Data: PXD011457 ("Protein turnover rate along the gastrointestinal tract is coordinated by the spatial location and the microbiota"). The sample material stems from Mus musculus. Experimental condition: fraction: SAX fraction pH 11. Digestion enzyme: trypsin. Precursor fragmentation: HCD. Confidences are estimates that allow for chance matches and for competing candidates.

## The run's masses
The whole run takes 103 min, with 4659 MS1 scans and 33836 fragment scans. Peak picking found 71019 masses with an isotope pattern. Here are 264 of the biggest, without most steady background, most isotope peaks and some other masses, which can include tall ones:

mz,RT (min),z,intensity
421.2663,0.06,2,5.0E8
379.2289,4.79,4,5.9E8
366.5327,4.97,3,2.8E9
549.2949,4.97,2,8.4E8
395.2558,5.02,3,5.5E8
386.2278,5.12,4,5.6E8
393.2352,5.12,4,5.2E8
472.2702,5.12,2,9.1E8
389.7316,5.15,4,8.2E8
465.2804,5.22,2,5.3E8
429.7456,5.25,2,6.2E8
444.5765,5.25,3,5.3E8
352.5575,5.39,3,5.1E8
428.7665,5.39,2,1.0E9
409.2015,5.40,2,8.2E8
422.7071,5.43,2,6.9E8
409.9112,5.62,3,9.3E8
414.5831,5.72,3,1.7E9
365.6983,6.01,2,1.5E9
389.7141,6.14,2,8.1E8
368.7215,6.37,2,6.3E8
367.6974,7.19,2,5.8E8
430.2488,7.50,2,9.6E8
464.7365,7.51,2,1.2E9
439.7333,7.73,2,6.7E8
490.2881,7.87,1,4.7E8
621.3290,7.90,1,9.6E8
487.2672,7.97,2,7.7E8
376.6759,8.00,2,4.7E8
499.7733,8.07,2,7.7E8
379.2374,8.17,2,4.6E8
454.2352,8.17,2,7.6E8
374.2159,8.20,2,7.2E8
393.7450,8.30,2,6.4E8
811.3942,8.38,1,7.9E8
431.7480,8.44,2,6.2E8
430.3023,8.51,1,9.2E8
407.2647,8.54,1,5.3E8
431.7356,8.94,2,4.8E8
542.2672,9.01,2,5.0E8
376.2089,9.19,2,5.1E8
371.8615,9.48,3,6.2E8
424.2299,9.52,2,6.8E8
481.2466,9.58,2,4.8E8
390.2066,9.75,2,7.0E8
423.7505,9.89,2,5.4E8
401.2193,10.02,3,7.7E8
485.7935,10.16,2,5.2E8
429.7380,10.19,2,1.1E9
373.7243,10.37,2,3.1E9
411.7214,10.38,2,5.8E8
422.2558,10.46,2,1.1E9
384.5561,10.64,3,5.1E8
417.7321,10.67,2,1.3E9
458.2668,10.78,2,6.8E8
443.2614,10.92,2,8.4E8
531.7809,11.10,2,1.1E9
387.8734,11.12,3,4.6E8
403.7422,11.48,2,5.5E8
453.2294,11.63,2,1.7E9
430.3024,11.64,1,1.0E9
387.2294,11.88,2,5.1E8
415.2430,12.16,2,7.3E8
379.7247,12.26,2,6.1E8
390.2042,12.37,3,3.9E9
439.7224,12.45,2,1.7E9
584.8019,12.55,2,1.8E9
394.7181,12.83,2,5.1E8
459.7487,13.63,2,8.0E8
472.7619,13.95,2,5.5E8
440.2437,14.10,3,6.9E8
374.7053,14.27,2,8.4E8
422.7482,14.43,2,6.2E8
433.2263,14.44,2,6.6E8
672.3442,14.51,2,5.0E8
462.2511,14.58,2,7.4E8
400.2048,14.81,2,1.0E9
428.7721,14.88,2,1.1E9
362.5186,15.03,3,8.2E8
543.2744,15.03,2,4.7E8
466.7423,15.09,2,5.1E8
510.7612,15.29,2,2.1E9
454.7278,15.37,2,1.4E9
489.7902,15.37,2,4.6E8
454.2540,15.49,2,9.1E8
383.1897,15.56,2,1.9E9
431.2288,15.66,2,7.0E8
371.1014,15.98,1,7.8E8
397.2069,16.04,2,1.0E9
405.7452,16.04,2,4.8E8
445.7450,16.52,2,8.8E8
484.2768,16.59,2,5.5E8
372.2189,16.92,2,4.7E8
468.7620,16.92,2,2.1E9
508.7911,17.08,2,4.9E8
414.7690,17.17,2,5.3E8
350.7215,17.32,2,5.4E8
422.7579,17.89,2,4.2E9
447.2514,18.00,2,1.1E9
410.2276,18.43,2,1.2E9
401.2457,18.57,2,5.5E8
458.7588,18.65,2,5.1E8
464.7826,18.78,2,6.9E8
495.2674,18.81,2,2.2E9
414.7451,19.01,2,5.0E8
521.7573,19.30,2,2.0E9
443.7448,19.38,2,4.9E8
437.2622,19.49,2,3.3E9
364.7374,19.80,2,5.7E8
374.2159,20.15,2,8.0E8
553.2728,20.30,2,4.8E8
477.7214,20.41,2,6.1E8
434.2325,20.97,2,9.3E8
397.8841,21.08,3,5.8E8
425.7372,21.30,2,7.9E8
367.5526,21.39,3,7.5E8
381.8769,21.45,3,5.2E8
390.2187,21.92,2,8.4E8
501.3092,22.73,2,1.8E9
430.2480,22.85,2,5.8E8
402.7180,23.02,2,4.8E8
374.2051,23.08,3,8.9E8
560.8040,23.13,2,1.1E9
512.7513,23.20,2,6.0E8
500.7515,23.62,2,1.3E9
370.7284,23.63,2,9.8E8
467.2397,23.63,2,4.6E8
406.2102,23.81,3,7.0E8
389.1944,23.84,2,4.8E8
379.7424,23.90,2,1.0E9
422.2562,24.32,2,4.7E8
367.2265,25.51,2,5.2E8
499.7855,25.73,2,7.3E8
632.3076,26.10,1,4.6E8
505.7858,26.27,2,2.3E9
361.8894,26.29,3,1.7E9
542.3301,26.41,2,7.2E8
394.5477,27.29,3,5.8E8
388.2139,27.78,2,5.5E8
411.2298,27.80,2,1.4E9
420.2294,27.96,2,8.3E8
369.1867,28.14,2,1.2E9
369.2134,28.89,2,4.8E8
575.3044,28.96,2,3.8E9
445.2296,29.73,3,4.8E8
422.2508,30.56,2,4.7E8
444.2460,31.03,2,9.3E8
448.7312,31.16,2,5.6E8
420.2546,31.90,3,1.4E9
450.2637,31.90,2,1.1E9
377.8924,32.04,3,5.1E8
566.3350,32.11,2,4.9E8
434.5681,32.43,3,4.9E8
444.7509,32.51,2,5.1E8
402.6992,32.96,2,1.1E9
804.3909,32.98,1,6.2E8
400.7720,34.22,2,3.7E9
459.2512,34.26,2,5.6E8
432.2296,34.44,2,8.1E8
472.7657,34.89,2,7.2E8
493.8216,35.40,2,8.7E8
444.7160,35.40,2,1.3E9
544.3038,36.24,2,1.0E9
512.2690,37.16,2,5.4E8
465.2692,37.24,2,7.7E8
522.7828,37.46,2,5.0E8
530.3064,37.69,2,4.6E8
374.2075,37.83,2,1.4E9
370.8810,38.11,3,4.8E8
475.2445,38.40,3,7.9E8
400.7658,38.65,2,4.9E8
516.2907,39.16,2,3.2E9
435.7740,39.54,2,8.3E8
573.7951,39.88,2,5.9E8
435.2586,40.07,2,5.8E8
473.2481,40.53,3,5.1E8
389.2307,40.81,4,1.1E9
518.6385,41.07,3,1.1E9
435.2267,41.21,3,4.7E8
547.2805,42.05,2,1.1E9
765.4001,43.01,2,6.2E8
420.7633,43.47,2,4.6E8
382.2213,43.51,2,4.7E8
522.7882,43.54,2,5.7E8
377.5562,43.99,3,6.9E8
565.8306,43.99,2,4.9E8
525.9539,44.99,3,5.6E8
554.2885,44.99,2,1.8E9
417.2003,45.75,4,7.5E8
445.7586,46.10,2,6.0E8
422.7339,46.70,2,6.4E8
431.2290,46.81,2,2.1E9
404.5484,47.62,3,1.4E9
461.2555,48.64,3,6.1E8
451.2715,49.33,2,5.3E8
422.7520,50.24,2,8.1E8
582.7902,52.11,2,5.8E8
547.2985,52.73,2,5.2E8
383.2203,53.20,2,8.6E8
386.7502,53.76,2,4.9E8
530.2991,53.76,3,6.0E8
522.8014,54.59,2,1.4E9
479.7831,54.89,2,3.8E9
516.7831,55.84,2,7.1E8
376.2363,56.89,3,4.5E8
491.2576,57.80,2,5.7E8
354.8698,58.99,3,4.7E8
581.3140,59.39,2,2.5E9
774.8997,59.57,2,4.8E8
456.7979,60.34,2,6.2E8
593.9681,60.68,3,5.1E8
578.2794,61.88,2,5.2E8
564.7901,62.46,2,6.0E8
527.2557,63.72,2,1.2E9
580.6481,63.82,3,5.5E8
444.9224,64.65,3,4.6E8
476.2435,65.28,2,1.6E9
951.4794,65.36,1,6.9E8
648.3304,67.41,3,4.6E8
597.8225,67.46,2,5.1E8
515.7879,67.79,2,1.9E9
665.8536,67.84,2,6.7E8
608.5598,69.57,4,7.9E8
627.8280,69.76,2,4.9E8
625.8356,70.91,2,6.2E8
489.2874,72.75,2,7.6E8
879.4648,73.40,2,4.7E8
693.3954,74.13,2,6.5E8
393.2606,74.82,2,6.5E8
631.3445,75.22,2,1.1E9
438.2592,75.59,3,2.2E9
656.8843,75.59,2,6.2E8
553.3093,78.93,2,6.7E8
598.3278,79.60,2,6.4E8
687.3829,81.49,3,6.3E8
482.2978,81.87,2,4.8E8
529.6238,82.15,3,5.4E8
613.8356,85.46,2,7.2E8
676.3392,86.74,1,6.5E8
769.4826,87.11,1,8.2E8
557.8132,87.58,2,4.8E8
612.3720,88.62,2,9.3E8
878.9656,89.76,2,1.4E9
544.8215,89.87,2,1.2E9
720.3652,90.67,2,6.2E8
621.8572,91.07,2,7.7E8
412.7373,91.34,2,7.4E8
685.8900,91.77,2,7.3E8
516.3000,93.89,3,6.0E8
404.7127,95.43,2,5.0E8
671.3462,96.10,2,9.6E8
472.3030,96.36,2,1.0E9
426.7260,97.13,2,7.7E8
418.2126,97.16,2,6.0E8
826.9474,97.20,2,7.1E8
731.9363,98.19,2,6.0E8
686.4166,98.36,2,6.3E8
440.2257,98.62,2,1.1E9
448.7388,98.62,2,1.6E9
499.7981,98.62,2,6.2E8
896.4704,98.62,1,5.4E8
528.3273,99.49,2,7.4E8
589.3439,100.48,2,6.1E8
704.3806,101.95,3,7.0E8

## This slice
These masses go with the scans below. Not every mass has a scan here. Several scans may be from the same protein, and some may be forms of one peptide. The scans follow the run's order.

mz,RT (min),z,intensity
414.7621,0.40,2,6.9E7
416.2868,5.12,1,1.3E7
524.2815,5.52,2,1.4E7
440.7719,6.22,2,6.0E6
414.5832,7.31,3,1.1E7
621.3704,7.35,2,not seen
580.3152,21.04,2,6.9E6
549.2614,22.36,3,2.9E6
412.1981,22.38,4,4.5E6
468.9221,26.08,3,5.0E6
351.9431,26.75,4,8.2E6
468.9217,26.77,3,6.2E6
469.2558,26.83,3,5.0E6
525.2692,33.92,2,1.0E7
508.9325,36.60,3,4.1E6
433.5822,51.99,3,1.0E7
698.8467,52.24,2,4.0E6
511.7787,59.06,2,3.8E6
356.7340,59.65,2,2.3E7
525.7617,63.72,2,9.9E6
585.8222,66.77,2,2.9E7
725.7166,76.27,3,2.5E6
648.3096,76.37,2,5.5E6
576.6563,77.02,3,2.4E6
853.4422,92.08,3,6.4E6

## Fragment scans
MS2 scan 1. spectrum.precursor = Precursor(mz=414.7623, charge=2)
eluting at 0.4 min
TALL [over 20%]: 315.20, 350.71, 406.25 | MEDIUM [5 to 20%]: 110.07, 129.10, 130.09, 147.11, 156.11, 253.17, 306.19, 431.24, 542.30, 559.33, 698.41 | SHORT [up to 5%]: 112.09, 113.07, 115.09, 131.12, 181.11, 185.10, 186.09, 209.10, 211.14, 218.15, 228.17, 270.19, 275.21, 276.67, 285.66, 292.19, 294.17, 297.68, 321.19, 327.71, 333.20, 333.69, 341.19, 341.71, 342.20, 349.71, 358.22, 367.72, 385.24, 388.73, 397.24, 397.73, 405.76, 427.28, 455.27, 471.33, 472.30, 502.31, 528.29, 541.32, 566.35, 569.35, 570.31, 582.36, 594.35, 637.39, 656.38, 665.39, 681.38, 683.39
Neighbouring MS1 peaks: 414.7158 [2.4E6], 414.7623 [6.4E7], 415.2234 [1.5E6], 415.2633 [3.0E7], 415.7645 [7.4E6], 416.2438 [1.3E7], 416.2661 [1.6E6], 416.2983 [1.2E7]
Annotation:
y1	147.11
y2	218.15
y4	502.31
y5	559.33
y6^2	358.22
b2	270.19
b4	455.27
b5^2	306.19
b6^2	341.71
y1-18	129.10
y1-17	130.09
y5-17	542.30
y6-17	698.41
y6-17^2	349.71
b2-17	253.17
b5-17	594.35
b5-17^2	297.68
b6-17	665.39
b6-17^2	333.20
a4	427.28
parent-18^2	405.76
parent-17^2	406.25
Imm-R-17	112.09
Best match: LRGQRAK (0.90)

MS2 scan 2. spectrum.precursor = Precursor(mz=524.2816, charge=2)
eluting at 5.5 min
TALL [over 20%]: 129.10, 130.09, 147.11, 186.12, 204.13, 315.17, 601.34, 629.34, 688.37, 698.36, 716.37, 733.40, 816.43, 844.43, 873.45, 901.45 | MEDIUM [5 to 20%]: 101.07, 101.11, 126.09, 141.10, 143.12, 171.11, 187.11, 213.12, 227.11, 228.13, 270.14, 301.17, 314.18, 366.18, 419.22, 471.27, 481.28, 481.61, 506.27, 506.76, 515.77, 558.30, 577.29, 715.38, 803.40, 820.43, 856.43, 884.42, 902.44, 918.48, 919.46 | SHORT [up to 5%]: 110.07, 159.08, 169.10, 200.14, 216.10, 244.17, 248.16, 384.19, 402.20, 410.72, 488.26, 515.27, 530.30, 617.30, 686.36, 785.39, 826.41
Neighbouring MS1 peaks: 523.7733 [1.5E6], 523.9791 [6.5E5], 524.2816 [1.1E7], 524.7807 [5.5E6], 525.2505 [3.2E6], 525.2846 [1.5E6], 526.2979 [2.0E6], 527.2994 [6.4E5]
Annotation:
y1	147.11
y2	204.13
y4	419.22
y6	577.29
y7	733.40
y8	820.43
y8^2	410.72
b3	228.13
b4	315.17
b5	471.27
b6	558.30
b7	629.34
b8	716.37
b9	844.43
b10	901.45
y1-18	129.10
y1-17	130.09
y2-18	186.12
y2-17	187.11
y3-18	314.18
y4-17	402.20
y7-18	715.38
y8-17	803.40
b8-18	698.36
b9-18	826.41
b10-17	884.42
a3	200.14
a6	530.30
a7	601.34
a8	688.37
a9	816.43
a10	873.45
parent-18^2	515.27
parent-17^2	515.77
internal-GI-28	143.12
internal-SA	159.08
internal-GI	171.11
internal-SQ	216.10
Imm-Q	101.07
Imm-K	101.11
Best match: GGISRSASQGK (0.99)
Source protein: Zinc finger protein 22 (Znf22, Q9ERU3)

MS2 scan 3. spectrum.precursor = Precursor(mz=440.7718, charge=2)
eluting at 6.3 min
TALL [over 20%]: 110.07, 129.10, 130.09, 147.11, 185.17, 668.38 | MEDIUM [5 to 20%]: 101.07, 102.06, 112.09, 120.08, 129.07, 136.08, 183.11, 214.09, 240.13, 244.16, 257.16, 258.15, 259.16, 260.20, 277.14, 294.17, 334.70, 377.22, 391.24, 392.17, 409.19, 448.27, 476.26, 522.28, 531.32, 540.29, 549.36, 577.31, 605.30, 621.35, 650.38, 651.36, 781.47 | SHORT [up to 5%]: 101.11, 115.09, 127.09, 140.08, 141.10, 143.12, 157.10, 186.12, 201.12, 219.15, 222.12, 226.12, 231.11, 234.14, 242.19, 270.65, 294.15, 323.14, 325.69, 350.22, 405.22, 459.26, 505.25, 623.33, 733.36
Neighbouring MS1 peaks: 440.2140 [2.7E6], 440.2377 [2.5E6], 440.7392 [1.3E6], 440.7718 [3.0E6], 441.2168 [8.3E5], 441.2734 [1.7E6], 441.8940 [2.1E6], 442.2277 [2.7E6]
Annotation:
y1	147.11
y2	260.20
y4	531.32
y5	668.38
y5^2	334.70
y6	781.47
y6^2	391.24
b3	350.22
b5	621.35
y1-18	129.10
y1-17	130.09
y2-18	242.19
y4-18^2	257.16
y5-18	650.38
y5-17	651.36
y5-18^2	325.69
a2	185.17
internal-HR	294.17
internal-HRD	409.19
internal-IHRD	522.28
Imm-K	101.11
Imm-H	110.07
Imm-R-17	112.09
Best match: VIHRDIK (0.60); VLHRDLK (0.35)
The sequence fits with Ile and with Leu.
Source protein: Serine/threonine-protein kinase PAK 2 (Pak2, Q8CIN4) (or a close relative)

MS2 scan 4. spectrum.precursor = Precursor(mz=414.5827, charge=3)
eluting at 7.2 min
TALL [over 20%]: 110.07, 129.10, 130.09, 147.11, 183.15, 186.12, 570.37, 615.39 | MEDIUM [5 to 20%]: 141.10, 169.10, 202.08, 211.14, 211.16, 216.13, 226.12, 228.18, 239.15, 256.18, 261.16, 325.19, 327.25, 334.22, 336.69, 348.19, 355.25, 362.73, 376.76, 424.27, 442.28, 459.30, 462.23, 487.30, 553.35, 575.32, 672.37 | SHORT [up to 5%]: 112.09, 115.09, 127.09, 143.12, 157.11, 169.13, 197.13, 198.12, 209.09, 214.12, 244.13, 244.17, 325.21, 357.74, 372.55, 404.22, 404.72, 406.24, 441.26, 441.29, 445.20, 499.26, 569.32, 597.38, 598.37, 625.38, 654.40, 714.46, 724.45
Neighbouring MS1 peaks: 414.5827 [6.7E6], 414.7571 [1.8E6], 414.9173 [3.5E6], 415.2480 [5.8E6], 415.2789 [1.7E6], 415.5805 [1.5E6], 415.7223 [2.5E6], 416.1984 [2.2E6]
Annotation:
y1	147.11
y2	261.16
y3	348.19
y4	462.23
y5	575.32
y6	672.37
y6^2	336.69
b2	256.18
b3	355.25
b4	442.28
b5	570.37
b6^2	334.22
y1-18	129.10
y1-17	130.09
y2-17	244.13
y4-17	445.20
b2-17	239.15
b4-18	424.27
b5-17	553.35
b6-18^2	325.21
a2	228.18
a3	327.25
internal-PIN	325.19
Imm-R-17	112.09
Best match: RVVSKPINSNK (0.99)
Source protein: DENN domain-containing protein 4C (Dennd4c, A6H8H2)

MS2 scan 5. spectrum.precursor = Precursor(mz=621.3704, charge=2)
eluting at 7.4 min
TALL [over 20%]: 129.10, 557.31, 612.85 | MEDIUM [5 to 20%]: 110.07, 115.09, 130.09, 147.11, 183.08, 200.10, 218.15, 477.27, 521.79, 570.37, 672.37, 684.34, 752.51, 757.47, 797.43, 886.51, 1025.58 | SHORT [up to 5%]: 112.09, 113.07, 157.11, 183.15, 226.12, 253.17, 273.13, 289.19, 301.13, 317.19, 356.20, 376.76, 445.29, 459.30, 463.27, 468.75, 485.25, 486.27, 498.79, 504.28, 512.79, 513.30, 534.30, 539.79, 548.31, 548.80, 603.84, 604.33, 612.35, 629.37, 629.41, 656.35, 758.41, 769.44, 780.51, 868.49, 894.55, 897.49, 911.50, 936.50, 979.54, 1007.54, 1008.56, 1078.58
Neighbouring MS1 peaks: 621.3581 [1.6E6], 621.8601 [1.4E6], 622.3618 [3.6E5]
The same neutral mass as scan 4, in a different charge state and at about the same time. Shared peaks include that scan's b5, y1 and y6.
Annotation:
y1	147.11
y6	672.37
b5	570.37
b7	780.51
b8	894.55
y1-18	129.10
y1-17	130.09
y5-18	557.31
a7	752.51
Imm-R-17	112.09
Best match: RVVSKPINSNK (0.90)
Source protein: DENN domain-containing protein 4C (Dennd4c, A6H8H2)
Another precursor seems to contribute: AQREQAIRAAK (2+), giving b2 200.10, y2 218.15, y3 289.19, b3 356.20, y4 445.29, b4 485.25, y6 629.41, b6 684.34, y7 757.47, b7 797.43, y8 886.51

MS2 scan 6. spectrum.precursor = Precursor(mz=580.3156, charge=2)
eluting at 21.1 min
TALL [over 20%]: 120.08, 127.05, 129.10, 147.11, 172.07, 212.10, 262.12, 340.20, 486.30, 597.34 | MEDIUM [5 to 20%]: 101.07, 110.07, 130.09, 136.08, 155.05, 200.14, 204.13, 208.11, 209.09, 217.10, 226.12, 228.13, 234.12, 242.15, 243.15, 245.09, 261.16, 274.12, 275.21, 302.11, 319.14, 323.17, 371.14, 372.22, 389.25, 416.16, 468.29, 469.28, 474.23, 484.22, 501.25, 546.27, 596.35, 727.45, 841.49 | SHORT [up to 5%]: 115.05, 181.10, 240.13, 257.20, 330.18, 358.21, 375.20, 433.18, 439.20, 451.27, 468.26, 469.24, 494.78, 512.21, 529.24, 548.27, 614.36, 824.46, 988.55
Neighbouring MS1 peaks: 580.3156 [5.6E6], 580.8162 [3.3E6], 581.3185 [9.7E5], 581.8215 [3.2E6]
Annotation:
y1	147.11
y2	275.21
y3	389.25
y4	486.30
y5	614.36
y6	727.45
y7	841.49
y8	988.55
y8^2	494.78
b2	172.07
b3	319.14
b4	433.18
b5	546.27
y1-18	129.10
y1-17	130.09
y2-18	257.20
y3-17	372.22
y4-18	468.29
y4-17	469.28
y5-17	597.34
y7-17	824.46
b2-17	155.05
b3-17	302.11
b4-17	416.16
b5-17	529.24
internal-NI-28	200.14
internal-PN	212.10
internal-QP	226.12
internal-NI	228.13
internal-NF-28	234.12
internal-IQ	242.15
internal-NK	243.15
internal-NF	262.12
internal-PNK	340.20
internal-FNI	375.20
internal-QPNK	468.26
Imm-Q	101.07
Imm-F	120.08
Best match: GNFNIQPNKK (0.99)
Source protein: NADH-cytochrome b5 reductase 1 (Cyb5r1, Q9DB73)

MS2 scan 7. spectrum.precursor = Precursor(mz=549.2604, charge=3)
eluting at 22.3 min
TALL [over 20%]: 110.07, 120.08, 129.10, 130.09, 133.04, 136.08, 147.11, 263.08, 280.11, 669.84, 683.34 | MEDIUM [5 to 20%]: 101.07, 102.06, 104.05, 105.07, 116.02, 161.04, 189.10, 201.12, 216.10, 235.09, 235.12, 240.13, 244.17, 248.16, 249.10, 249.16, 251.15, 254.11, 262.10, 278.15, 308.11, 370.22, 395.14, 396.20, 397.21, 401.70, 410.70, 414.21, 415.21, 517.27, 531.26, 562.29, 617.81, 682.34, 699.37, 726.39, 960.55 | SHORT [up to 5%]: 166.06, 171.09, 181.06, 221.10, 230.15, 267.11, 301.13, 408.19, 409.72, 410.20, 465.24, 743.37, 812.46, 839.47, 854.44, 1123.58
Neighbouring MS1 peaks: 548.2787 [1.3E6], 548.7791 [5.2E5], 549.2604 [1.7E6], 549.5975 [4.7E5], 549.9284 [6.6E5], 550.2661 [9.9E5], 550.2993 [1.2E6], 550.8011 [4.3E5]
Annotation:
y1	147.11
y2	278.15
y3	415.21
y5	699.37
y6	812.46
y9	1123.58
y9^2	562.29
y11^2	669.84
y12^2	743.37
b2	308.11
b3	395.14
y1-18	129.10
y1-17	130.09
y5-17	682.34
y10-17^2	617.81
a1	133.04
a2	280.11
internal-SQ	216.10
internal-HL	251.15
Imm-Q	101.07
Imm-M	104.05
Imm-H	110.07
Imm-F	120.08
Best match: C[+57.0215]FSQSSHLRQHMK (0.99)
Source protein: Zinc finger protein 22 (Znf22, Q9ERU3)

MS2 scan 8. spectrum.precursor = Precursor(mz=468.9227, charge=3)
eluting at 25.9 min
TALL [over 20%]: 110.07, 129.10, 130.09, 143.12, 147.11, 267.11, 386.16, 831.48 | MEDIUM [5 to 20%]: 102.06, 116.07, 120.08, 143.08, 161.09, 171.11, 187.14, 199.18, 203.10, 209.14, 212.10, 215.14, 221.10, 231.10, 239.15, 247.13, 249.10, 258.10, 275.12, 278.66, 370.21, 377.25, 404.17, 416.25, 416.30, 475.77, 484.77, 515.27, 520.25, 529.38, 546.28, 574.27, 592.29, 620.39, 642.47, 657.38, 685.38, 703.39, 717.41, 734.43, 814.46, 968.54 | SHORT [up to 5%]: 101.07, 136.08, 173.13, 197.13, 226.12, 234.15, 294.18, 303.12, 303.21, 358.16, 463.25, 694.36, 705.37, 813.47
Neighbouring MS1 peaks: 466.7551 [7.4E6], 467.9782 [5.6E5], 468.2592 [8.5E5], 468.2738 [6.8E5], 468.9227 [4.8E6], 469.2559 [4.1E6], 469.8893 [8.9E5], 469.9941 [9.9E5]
Annotation:
y1	147.11
y5	620.39
y6	734.43
y7	831.48
y7^2	416.25
y8	968.54
y8^2	484.77
b2	171.11
b5	574.27
y1-18	129.10
y1-17	130.09
y6-17	717.41
y7-17	814.46
a2	143.12
a5	546.28
internal-PN	212.10
internal-HH-28	247.13
internal-EH-18	249.10
internal-EH	267.11
internal-HH	275.12
internal-EHH-18	386.16
internal-EHH	404.17
internal-PNFR	515.27
internal-PNFRAV	685.38
Imm-E	102.06
Imm-H	110.07
Imm-F	120.08
Best match: GIEHHPNFRAVK (0.99)
Source protein: Bifunctional UDP-N-acetylglucosamine 2-epimerase/N-acetylmannosamine kinase (Gne, Q91WG8)

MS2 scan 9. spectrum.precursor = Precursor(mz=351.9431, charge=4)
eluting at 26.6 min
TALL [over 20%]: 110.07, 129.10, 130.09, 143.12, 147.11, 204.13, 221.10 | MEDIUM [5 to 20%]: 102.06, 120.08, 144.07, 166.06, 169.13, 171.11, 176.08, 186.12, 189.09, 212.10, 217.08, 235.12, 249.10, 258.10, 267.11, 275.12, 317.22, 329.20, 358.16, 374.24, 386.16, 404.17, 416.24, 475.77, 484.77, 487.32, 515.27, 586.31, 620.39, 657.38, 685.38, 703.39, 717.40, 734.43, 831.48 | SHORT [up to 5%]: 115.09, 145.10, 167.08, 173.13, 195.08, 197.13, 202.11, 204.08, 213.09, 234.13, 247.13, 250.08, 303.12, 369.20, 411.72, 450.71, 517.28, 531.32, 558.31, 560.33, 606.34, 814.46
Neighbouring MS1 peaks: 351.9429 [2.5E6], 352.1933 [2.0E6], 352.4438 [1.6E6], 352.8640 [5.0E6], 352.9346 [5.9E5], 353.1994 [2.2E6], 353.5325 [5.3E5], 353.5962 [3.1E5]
The same neutral mass as scan 8, in a different charge state. Shared peaks include that scan's b2, y1, y5, y6, y7, y7^2 and y8^2.
Annotation:
y1	147.11
y3	317.22
y5	620.39
y6	734.43
y7	831.48
y7^2	416.24
y8^2	484.77
y9^3	369.20
b2	171.11
y1-18	129.10
y1-17	130.09
y6-17	717.40
y7-17	814.46
a2	143.12
internal-PN	212.10
internal-HP	235.12
internal-HH-28	247.13
internal-EH-18	249.10
internal-EH	267.11
internal-HH	275.12
internal-EHH-18	386.16
internal-EHH	404.17
internal-PNFR	515.27
internal-PNFRA	586.31
internal-PNFRAV	685.38
Imm-E	102.06
Imm-H	110.07
Imm-F	120.08
Best match: GIEHHPNFRAVK (0.99)
Source protein: Bifunctional UDP-N-acetylglucosamine 2-epimerase/N-acetylmannosamine kinase (Gne, Q91WG8)

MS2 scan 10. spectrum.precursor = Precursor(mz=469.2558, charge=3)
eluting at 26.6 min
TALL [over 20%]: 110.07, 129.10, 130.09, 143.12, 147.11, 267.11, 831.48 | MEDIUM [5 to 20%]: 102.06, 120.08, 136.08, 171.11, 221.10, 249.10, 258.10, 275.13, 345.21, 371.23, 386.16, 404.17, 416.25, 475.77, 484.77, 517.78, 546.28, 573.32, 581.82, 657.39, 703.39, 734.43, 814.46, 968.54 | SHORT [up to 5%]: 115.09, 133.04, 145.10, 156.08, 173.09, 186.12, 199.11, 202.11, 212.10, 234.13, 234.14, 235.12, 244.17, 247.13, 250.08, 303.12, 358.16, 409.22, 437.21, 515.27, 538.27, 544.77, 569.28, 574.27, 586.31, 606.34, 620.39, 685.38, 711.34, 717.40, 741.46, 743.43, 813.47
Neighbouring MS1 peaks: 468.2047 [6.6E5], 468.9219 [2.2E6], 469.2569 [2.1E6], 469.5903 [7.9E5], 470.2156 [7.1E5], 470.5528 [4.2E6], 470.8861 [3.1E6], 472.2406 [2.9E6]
Annotation:
y1	147.11
y5	620.39
y6	734.43
y7	831.48
y7^2	416.25
y8	968.54
y8^2	484.77
b2	171.11
b4	437.21
b5	574.27
b9^2	544.77
y1-18	129.10
y1-17	130.09
y6-17	717.40
y7-17	814.46
a2	143.12
a4	409.22
a5	546.28
internal-PN	212.10
internal-HP	235.12
internal-HH-28	247.13
internal-EH-18	249.10
internal-EH	267.11
internal-HH	275.13
internal-EHH-18	386.16
internal-EHH	404.17
internal-PNFR	515.27
internal-PNFRA	586.31
internal-PNFRAV	685.38
Imm-E	102.06
Imm-H	110.07
Imm-F	120.08
Best match: GIEHHPNFRAVK picked at isotope +1 (0.99)
Source protein: Bifunctional UDP-N-acetylglucosamine 2-epimerase/N-acetylmannosamine kinase (Gne, Q91WG8)

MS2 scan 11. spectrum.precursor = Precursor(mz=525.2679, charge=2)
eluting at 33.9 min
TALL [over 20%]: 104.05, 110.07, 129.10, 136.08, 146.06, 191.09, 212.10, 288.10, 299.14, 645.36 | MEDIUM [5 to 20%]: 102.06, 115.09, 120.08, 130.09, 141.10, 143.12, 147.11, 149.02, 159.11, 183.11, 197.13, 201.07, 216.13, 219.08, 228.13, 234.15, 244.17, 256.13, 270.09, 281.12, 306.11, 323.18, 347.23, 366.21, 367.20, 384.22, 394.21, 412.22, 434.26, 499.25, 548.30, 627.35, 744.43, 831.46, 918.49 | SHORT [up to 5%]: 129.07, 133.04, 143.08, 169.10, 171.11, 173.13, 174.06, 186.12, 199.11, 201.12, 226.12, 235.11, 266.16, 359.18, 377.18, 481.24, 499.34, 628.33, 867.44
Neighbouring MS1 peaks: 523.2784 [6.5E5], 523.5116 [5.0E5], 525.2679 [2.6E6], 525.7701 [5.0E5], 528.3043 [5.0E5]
Annotation:
y1	147.11
y2	234.15
y3	347.23
y4	434.26
y5	548.30
y6	645.36
y6^2	323.18
y7	744.43
y8	831.46
y9	918.49
b2	219.08
b3	306.11
y1-18	129.10
y1-17	130.09
y2-18	216.13
y6-18	627.35
y6-17	628.33
b2-18	201.07
b3-18	288.10
a2	191.09
internal-SL-28	173.13
internal-SL-18	183.11
internal-VP	197.13
internal-SL	201.12
internal-PN	212.10
internal-PNS-18	281.12
internal-PNS	299.14
internal-PNSL	412.22
internal-PNSLS	499.25
Imm-M	104.05
Best match: MSSVPNSLSK (0.99)
Source protein: DENN domain-containing protein 4C (Dennd4c, A6H8H2)

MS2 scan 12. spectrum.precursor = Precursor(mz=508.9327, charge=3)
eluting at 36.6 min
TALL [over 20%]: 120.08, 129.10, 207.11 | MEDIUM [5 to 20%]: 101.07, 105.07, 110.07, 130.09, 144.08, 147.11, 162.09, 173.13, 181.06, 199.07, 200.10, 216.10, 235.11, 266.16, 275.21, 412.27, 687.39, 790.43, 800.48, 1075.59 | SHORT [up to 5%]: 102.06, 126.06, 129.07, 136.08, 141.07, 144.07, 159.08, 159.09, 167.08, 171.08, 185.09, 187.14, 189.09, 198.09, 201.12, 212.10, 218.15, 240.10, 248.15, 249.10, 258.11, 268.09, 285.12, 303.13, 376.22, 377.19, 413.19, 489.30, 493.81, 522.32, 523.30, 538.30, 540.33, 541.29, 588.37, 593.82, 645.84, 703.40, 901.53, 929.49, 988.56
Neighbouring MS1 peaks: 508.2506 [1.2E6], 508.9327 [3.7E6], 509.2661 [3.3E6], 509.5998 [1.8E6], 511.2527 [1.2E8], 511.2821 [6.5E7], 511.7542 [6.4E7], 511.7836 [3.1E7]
Annotation:
y1	147.11
y2	275.21
y3	412.27
y4	540.33
y5	687.39
y6	800.48
y7	901.53
y8	988.56
y9	1075.59
y9^2	538.30
y11^2	645.84
b2	235.11
y1-18	129.10
y1-17	130.09
y4-18	522.32
y4-17	523.30
y10-17^2	593.82
a2	207.11
internal-ST-18	171.08
internal-ST	189.09
internal-SQ-18	198.09
internal-SQ	216.10
internal-HK	266.16
internal-SQS-18	285.12
internal-SQS	303.13
internal-FQH	413.19
internal-FQHK	541.29
Imm-Q	101.07
Imm-H	110.07
Imm-F	120.08
Best match: SFSQSSTLFQHKK (0.99)
Source protein: Zinc finger protein 22 (Znf22, Q9ERU3)

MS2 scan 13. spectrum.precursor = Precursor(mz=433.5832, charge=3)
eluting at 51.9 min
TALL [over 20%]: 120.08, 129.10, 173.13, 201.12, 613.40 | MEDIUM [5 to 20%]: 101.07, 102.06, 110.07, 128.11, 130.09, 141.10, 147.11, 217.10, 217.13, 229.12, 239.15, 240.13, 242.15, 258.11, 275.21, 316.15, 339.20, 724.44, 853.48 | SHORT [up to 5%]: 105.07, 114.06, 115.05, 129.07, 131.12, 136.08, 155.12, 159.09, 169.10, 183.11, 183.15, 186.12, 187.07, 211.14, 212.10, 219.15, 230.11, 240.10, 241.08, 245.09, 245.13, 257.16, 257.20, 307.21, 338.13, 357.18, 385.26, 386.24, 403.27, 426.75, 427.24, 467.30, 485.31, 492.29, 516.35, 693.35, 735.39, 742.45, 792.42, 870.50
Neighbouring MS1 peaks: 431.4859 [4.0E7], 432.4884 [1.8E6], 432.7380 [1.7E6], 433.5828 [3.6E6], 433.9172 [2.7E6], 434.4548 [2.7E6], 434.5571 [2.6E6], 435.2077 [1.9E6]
Annotation:
y1	147.11
y2	275.21
y3	403.27
y4	516.35
y5	613.40
y5^2	307.21
y6	742.45
y7	870.50
y8^2	492.29
b2	201.12
b3	316.15
y1-18	129.10
y1-17	130.09
y2-18	257.20
y3-18	385.26
y3-17	386.24
y6-18	724.44
y7-17	853.48
y7-18^2	426.75
y7-17^2	427.24
b2-18	183.11
a2	173.13
internal-PL-28	183.15
internal-PL	211.14
internal-ID	229.12
internal-QE-28	230.11
internal-QE-18	240.10
internal-LQ	242.15
internal-QK	257.16
internal-QE	258.11
internal-PLQ	339.20
internal-DLQ	357.18
internal-PLQK	467.30
Imm-Q	101.07
Imm-E	102.06
Best match: SIDLQEPLQKK (0.99)
Source protein: Bifunctional UDP-N-acetylglucosamine 2-epimerase/N-acetylmannosamine kinase (Gne, Q91WG8)

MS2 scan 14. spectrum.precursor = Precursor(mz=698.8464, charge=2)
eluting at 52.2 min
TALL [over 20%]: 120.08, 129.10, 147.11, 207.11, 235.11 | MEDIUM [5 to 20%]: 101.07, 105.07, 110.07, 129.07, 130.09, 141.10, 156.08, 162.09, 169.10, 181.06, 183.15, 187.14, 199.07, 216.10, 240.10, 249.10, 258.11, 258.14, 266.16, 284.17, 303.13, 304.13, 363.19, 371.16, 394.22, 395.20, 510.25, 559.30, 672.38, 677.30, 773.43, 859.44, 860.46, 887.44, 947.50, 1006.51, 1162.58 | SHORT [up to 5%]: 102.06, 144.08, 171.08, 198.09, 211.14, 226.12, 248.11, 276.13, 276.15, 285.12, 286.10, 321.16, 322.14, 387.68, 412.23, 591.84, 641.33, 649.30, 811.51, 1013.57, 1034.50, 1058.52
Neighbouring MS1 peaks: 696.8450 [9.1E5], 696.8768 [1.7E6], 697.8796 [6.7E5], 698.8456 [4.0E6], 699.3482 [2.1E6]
Compared with scan 12, this peptide measures about 128.10 Da lighter. Shared peaks include that scan's b2 and y1. Moved by the same mass: that scan's y3 to 284.17 (y2 here), y4 to 412.23 (y3 here), y5 to 559.30 (y4 here), y6 to 672.38 (y5 here), y7 to 773.43 (y6 here).
Annotation:
y1	147.11
y2	284.17
y3	412.23
y4	559.30
y5	672.38
y6	773.43
y7	860.46
y8	947.50
y10	1162.58
b2	235.11
b3	322.14
y1-18	129.10
y1-17	130.09
y2-18	266.16
y3-18	394.22
y3-17	395.20
y9-17	1058.52
b3-18	304.13
a2	207.11
internal-SQ-18	198.09
internal-SQ	216.10
internal-FQ	276.13
internal-SQS-18	285.12
internal-SQS	303.13
Imm-Q	101.07
Imm-H	110.07
Imm-F	120.08
Best match: SFSQSSTLFQHK (0.99)
Source protein: Zinc finger protein 22 (Znf22, Q9ERU3)
Another precursor seems to contribute: DRYGGQPLFSEK (2+), giving y2 276.15, y3 363.19, y4 510.25, b6 677.30, b8 887.44, b9 1034.50

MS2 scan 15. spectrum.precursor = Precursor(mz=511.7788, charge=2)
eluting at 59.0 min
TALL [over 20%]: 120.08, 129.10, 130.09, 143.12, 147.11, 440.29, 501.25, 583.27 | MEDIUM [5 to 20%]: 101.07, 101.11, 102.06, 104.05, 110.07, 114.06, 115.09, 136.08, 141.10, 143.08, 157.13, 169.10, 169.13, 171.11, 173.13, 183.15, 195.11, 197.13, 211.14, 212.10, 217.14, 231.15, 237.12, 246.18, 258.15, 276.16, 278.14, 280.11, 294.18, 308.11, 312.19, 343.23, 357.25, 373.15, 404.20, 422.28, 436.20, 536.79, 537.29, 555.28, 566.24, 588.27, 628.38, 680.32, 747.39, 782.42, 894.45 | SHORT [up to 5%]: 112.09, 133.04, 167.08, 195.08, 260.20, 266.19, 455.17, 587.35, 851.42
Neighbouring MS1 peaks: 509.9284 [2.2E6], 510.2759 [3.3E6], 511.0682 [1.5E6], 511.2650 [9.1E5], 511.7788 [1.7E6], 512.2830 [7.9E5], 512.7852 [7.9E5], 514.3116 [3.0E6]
Annotation:
y1	147.11
y2	246.18
y3	343.23
y4	440.29
y5	587.35
y5^2	294.18
y6	747.39
y7	894.45
b3	436.20
b4	583.27
b5	680.32
y1-18	129.10
y1-17	130.09
y4-18	422.28
b4-17	566.24
a1	101.11
a4	555.28
internal-FC[+57.0215]F	455.17
Imm-F	120.08
Imm-C(cam)	133.04
Best match: KFC[+57.0215]FPPVK (0.99)
Source protein: Bifunctional UDP-N-acetylglucosamine 2-epimerase/N-acetylmannosamine kinase (Gne, Q91WG8)

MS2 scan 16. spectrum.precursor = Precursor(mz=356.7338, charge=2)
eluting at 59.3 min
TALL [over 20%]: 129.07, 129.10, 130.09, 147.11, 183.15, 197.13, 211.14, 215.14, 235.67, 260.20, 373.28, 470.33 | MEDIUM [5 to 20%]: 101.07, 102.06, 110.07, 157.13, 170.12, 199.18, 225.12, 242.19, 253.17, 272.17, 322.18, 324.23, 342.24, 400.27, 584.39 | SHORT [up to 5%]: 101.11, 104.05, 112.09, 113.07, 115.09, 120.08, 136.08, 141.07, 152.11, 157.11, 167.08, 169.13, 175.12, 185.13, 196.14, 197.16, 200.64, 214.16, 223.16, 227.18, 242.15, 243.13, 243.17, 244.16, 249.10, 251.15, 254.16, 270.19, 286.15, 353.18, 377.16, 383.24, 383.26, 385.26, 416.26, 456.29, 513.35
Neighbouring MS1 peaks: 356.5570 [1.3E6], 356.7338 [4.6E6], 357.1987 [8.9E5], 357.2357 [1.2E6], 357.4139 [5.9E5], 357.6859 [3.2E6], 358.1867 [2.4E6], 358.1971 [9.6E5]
Annotation: none made
Best match: no confident match

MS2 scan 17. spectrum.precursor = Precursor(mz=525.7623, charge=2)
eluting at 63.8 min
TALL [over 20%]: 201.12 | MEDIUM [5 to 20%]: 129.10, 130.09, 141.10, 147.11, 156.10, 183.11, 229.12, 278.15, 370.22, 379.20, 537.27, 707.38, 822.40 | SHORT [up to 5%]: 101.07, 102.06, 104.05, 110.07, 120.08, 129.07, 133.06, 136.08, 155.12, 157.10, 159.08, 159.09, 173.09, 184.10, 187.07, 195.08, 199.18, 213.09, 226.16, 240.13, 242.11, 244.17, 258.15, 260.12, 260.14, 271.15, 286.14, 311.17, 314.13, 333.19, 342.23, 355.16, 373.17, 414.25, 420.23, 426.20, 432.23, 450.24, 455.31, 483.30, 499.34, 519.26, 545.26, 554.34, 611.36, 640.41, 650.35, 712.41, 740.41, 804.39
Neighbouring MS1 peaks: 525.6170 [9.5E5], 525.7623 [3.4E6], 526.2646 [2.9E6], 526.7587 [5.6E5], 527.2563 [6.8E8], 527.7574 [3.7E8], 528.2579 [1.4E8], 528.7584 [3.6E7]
Annotation:
y1	147.11
y2	278.15
y3	379.20
y4	450.24
y5	537.27
y6	650.35
y7	707.38
y8	822.40
b2	229.12
y1-18	129.10
y1-17	130.09
y2-18	260.14
y4-18	432.23
y5-18	519.26
y8-18	804.39
a2	201.12
internal-SA	159.08
internal-AT	173.09
internal-GLS-18	240.13
internal-SAT-18	242.11
internal-GLS	258.15
internal-SAT	260.12
internal-IDG	286.14
internal-DGLS	373.17
Imm-M	104.05
Best match: DIDGLSATMK (0.99)
Source protein: Mitochondrial potassium channel (Ccdc51, Q3URS9)

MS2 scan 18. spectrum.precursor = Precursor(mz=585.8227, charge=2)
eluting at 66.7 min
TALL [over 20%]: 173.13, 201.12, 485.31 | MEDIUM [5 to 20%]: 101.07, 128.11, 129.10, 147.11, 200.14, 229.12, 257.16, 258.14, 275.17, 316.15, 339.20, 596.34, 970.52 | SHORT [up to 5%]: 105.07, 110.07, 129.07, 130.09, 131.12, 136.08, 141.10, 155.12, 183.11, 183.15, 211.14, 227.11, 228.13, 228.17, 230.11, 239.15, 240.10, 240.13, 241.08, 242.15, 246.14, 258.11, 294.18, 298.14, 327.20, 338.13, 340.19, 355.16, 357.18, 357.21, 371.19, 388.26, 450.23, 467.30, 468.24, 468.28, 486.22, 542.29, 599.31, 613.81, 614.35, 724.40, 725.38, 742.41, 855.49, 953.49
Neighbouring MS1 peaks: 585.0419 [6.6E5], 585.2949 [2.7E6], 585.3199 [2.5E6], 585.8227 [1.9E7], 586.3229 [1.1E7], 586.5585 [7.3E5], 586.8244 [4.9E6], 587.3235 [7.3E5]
Compared with scan 13, the neutral mass is about 128.10 Da lighter. Shared peaks include that scan's b2, b3 and y1. Shifted by that mass: that scan's y3 to 275.17 (y2 here), y4 to 388.26 (y3 here), y5 to 485.31 (y4 here), y6 to 614.35 (y5 here), y7 to 742.41 (y6 here).
Annotation:
y1	147.11
y2	275.17
y3	388.26
y4	485.31
y5	614.35
y6	742.41
y7	855.49
y8	970.52
b2	201.12
b3	316.15
y1-18	129.10
y1-17	130.09
y2-18	257.16
y2-17	258.14
y4-18	467.30
y4-17	468.28
y5-18	596.34
y6-18	724.40
y6-17	725.38
y8-17	953.49
b2-18	183.11
b3-18	298.14
a2	173.13
internal-PL-28	183.15
internal-PL	211.14
internal-ID	229.12
internal-QE-28	230.11
internal-QE-18	240.10
internal-LQ	242.15
internal-QE	258.11
internal-PLQ	339.20
internal-EPL	340.19
internal-QEP	355.16
internal-DLQ	357.18
internal-LQE	371.19
internal-LQEP	468.24
internal-DLQE	486.22
Imm-Q	101.07
Best match: SIDLQEPLQK (0.99)
Source protein: Bifunctional UDP-N-acetylglucosamine 2-epimerase/N-acetylmannosamine kinase (Gne, Q91WG8)

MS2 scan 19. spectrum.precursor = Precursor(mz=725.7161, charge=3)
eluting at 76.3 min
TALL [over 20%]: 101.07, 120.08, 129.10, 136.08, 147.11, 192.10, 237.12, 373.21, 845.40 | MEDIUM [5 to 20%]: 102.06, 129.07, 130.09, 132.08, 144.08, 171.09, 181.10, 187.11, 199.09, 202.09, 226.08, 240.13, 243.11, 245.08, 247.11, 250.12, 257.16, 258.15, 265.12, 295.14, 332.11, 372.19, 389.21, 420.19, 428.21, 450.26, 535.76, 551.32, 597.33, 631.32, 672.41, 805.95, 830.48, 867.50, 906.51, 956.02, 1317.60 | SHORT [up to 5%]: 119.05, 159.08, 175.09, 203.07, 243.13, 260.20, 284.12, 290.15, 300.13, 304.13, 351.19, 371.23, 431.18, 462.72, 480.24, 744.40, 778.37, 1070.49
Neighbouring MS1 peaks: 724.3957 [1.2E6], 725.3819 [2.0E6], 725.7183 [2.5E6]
Annotation:
y1	147.11
y3	389.21
y5	631.32
y6	744.40
y13^2	805.95
b2	265.12
y1-18	129.10
y1-17	130.09
y2-18	257.16
y2-17	258.15
y3-17	372.19
b2-18	247.11
b3-18	304.13
a2	237.12
internal-GNQ	300.13
Imm-Q	101.07
Imm-E	102.06
Imm-Y	136.08
Best match: YTGNQIQNRIIEINQNQK picked at isotope +1 (0.85)
Source protein: Transcription intermediary factor 1-alpha (Trim24, Q64127)

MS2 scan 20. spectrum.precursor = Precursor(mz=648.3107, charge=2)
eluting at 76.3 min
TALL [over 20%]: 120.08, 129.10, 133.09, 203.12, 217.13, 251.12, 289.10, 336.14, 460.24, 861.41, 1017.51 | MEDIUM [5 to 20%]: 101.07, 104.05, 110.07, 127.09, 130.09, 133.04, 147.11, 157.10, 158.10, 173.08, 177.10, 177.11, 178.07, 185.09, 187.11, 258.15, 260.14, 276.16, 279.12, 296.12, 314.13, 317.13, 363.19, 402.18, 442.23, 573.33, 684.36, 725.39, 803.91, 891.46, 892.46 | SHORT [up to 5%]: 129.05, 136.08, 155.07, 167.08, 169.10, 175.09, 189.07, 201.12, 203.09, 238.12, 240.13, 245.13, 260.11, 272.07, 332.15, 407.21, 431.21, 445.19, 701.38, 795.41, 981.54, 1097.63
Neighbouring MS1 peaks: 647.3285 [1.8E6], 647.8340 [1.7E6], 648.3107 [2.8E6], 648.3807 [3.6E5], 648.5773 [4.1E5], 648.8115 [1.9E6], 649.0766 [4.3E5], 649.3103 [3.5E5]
Annotation:
y1	147.11
y2	276.16
y3	363.19
y4	460.24
y5	573.33
y6	701.38
y7	861.41
y7^2	431.21
y9	1017.51
b2	279.12
b3	336.14
y1-18	129.10
y1-17	130.09
y2-18	258.15
y4-18	442.23
y6-17	684.36
a2	251.12
internal-GV	157.10
internal-PS-18	167.08
internal-PS	185.09
internal-MG	189.07
internal-VC[+57.0215]	260.11
internal-C[+57.0215]Q	289.10
internal-PSE-18	296.12
internal-PSE	314.13
internal-GVC[+57.0215]	317.13
internal-C[+57.0215]QL	402.18
internal-GVC[+57.0215]Q	445.19
Imm-Q	101.07
Imm-M	104.05
Imm-F	120.08
Imm-C(cam)	133.04
Best match: FMGVC[+57.0215]QLPSEK (0.99)
Source protein: DNA polymerase beta (Polb, Q8K409)

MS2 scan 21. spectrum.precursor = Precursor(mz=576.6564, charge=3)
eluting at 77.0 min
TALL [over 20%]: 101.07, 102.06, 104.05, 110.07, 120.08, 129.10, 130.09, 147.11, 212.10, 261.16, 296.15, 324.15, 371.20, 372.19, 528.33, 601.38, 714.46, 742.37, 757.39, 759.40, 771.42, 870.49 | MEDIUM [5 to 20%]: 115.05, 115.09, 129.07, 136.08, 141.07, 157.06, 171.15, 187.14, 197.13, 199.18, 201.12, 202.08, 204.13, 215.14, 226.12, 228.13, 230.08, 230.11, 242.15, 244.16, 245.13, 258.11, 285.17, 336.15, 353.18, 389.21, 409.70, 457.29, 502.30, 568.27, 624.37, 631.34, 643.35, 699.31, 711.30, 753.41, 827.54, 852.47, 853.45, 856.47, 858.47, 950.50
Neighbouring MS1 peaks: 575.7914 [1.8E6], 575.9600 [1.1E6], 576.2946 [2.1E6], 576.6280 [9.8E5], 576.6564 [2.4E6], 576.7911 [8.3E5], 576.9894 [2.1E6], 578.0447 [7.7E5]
Annotation:
y1	147.11
y2	261.16
y3	389.21
y4	502.30
y5	631.34
y6	759.40
y7	858.47
b7	771.42
b8	870.49
y1-18	129.10
y1-17	130.09
y3-17	372.19
y6-17	742.37
y6-18^2	371.20
b6-18	624.37
b7-18	753.41
b8-18	852.47
Imm-Q	101.07
Imm-E	102.06
Best match: KIIEGTEVVQEIQNK (0.99)
Source protein: Phosphoinositide 3-kinase regulatory subunit 4 (Pik3r4, Q8VD65)

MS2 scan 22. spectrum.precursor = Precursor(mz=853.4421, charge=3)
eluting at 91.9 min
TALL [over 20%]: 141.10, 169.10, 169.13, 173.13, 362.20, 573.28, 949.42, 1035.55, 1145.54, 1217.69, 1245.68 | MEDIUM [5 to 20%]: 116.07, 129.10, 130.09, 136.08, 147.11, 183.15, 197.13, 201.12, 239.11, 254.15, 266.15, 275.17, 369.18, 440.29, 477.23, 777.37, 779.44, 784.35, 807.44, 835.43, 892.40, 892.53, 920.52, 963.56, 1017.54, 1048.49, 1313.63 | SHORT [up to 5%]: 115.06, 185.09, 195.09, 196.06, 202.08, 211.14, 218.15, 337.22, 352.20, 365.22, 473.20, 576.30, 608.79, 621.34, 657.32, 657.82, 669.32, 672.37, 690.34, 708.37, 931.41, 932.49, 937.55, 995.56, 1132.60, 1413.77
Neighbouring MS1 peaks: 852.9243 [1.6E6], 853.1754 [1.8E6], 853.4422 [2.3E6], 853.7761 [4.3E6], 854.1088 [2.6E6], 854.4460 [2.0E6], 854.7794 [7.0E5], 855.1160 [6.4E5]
Annotation:
y1	147.11
y2	218.15
y3	275.17
y4	362.20
y5	477.23
y6	576.30
y7	690.34
y8	777.37
y9	892.40
y10	949.42
y11	1048.49
y12	1145.54
y12^2	573.28
y13^2	608.79
y14	1313.63
y14^2	657.32
b2	201.12
b5	621.34
b6	708.37
b7	807.44
b8	920.52
b9	1035.55
b10	1132.60
b11	1245.68
b13	1413.77
y1-18	129.10
y1-17	130.09
y10-18	931.41
b9-18	1017.54
a2	173.13
a7	779.44
a8	892.53
a11	1217.69
internal-PA-28	141.10
internal-PA	169.10
internal-PV-28	169.13
internal-PI-28	183.15
internal-PV	197.13
internal-SN	202.08
internal-PI	211.14
internal-PVG	254.15
internal-PAP	266.15
internal-PAPV	365.22
internal-PVGD	369.18
Imm-Y	136.08
y14^2 M+1	657.82
Best match: SIYTRSVIDPIPAPVGDSNVDSGAK (0.99)
Source protein: Serine/threonine-protein kinase PAK 2 (Pak2, Q8CIN4)

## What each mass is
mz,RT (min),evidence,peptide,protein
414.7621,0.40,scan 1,LRGQRAK,-
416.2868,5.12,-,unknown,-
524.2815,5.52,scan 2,GGISRSASQGK,Znf22
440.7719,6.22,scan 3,VIHRDIK (I or L uncertain),Pak2 (or a close relative)
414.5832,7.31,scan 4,RVVSKPINSNK,Dennd4c
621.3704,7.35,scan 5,RVVSKPINSNK,Dennd4c
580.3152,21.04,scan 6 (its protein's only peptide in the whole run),GNFNIQPNKK,Cyb5r1 (rests on one peptide)
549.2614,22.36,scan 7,C[+57.0215]FSQSSHLRQHMK,Znf22
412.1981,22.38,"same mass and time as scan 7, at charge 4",C[+57.0215]FSQSSHLRQHMK,Znf22
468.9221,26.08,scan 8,GIEHHPNFRAVK,Gne
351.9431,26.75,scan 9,GIEHHPNFRAVK,Gne
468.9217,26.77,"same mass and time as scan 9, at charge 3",GIEHHPNFRAVK,Gne
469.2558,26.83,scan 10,GIEHHPNFRAVK picked at isotope +1,Gne
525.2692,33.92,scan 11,MSSVPNSLSK,Dennd4c
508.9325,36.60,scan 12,SFSQSSTLFQHKK,Znf22
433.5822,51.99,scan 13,SIDLQEPLQKK,Gne
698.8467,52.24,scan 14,SFSQSSTLFQHK,Znf22
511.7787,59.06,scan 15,KFC[+57.0215]FPPVK,Gne
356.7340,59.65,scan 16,unknown,-
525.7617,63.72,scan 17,DIDGLSATMK,Ccdc51
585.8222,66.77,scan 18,SIDLQEPLQK,Gne
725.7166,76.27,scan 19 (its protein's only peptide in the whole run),YTGNQIQNRIIEINQNQK picked at isotope +1,Trim24 (rests on one peptide)
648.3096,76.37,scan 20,FMGVC[+57.0215]QLPSEK,Polb
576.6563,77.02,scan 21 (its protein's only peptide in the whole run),KIIEGTEVVQEIQNK,Pik3r4 (rests on one peptide)
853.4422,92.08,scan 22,SIYTRSVIDPIPAPVGDSNVDSGAK,Pak2

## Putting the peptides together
- Scans 2, 7, 12 and 14: 4 peptides of Zinc finger protein 22 (Znf22, Q9ERU3). These scans cover residues 8-18, 63-75 and 175-187 of its 237 residues.
- Scans 3 and 22: 2 peptides of Serine/threonine-protein kinase PAK 2 (Pak2, Q8CIN4). These scans cover residues 192-216 and 364-370 of its 524 residues. 1 of the peptides could also come from a close relative.
- Scans 4, 5 and 11: 2 peptides of DENN domain-containing protein 4C (Dennd4c, A6H8H2). These scans cover residues 300-310 and 1618-1627 of its 1906 residues.
- Scans 8, 9, 10, 13, 15 and 18: 4 peptides of Bifunctional UDP-N-acetylglucosamine 2-epimerase/N-acetylmannosamine kinase (Gne, Q91WG8). These scans cover residues 269-280 and 376-393 of its 722 residues.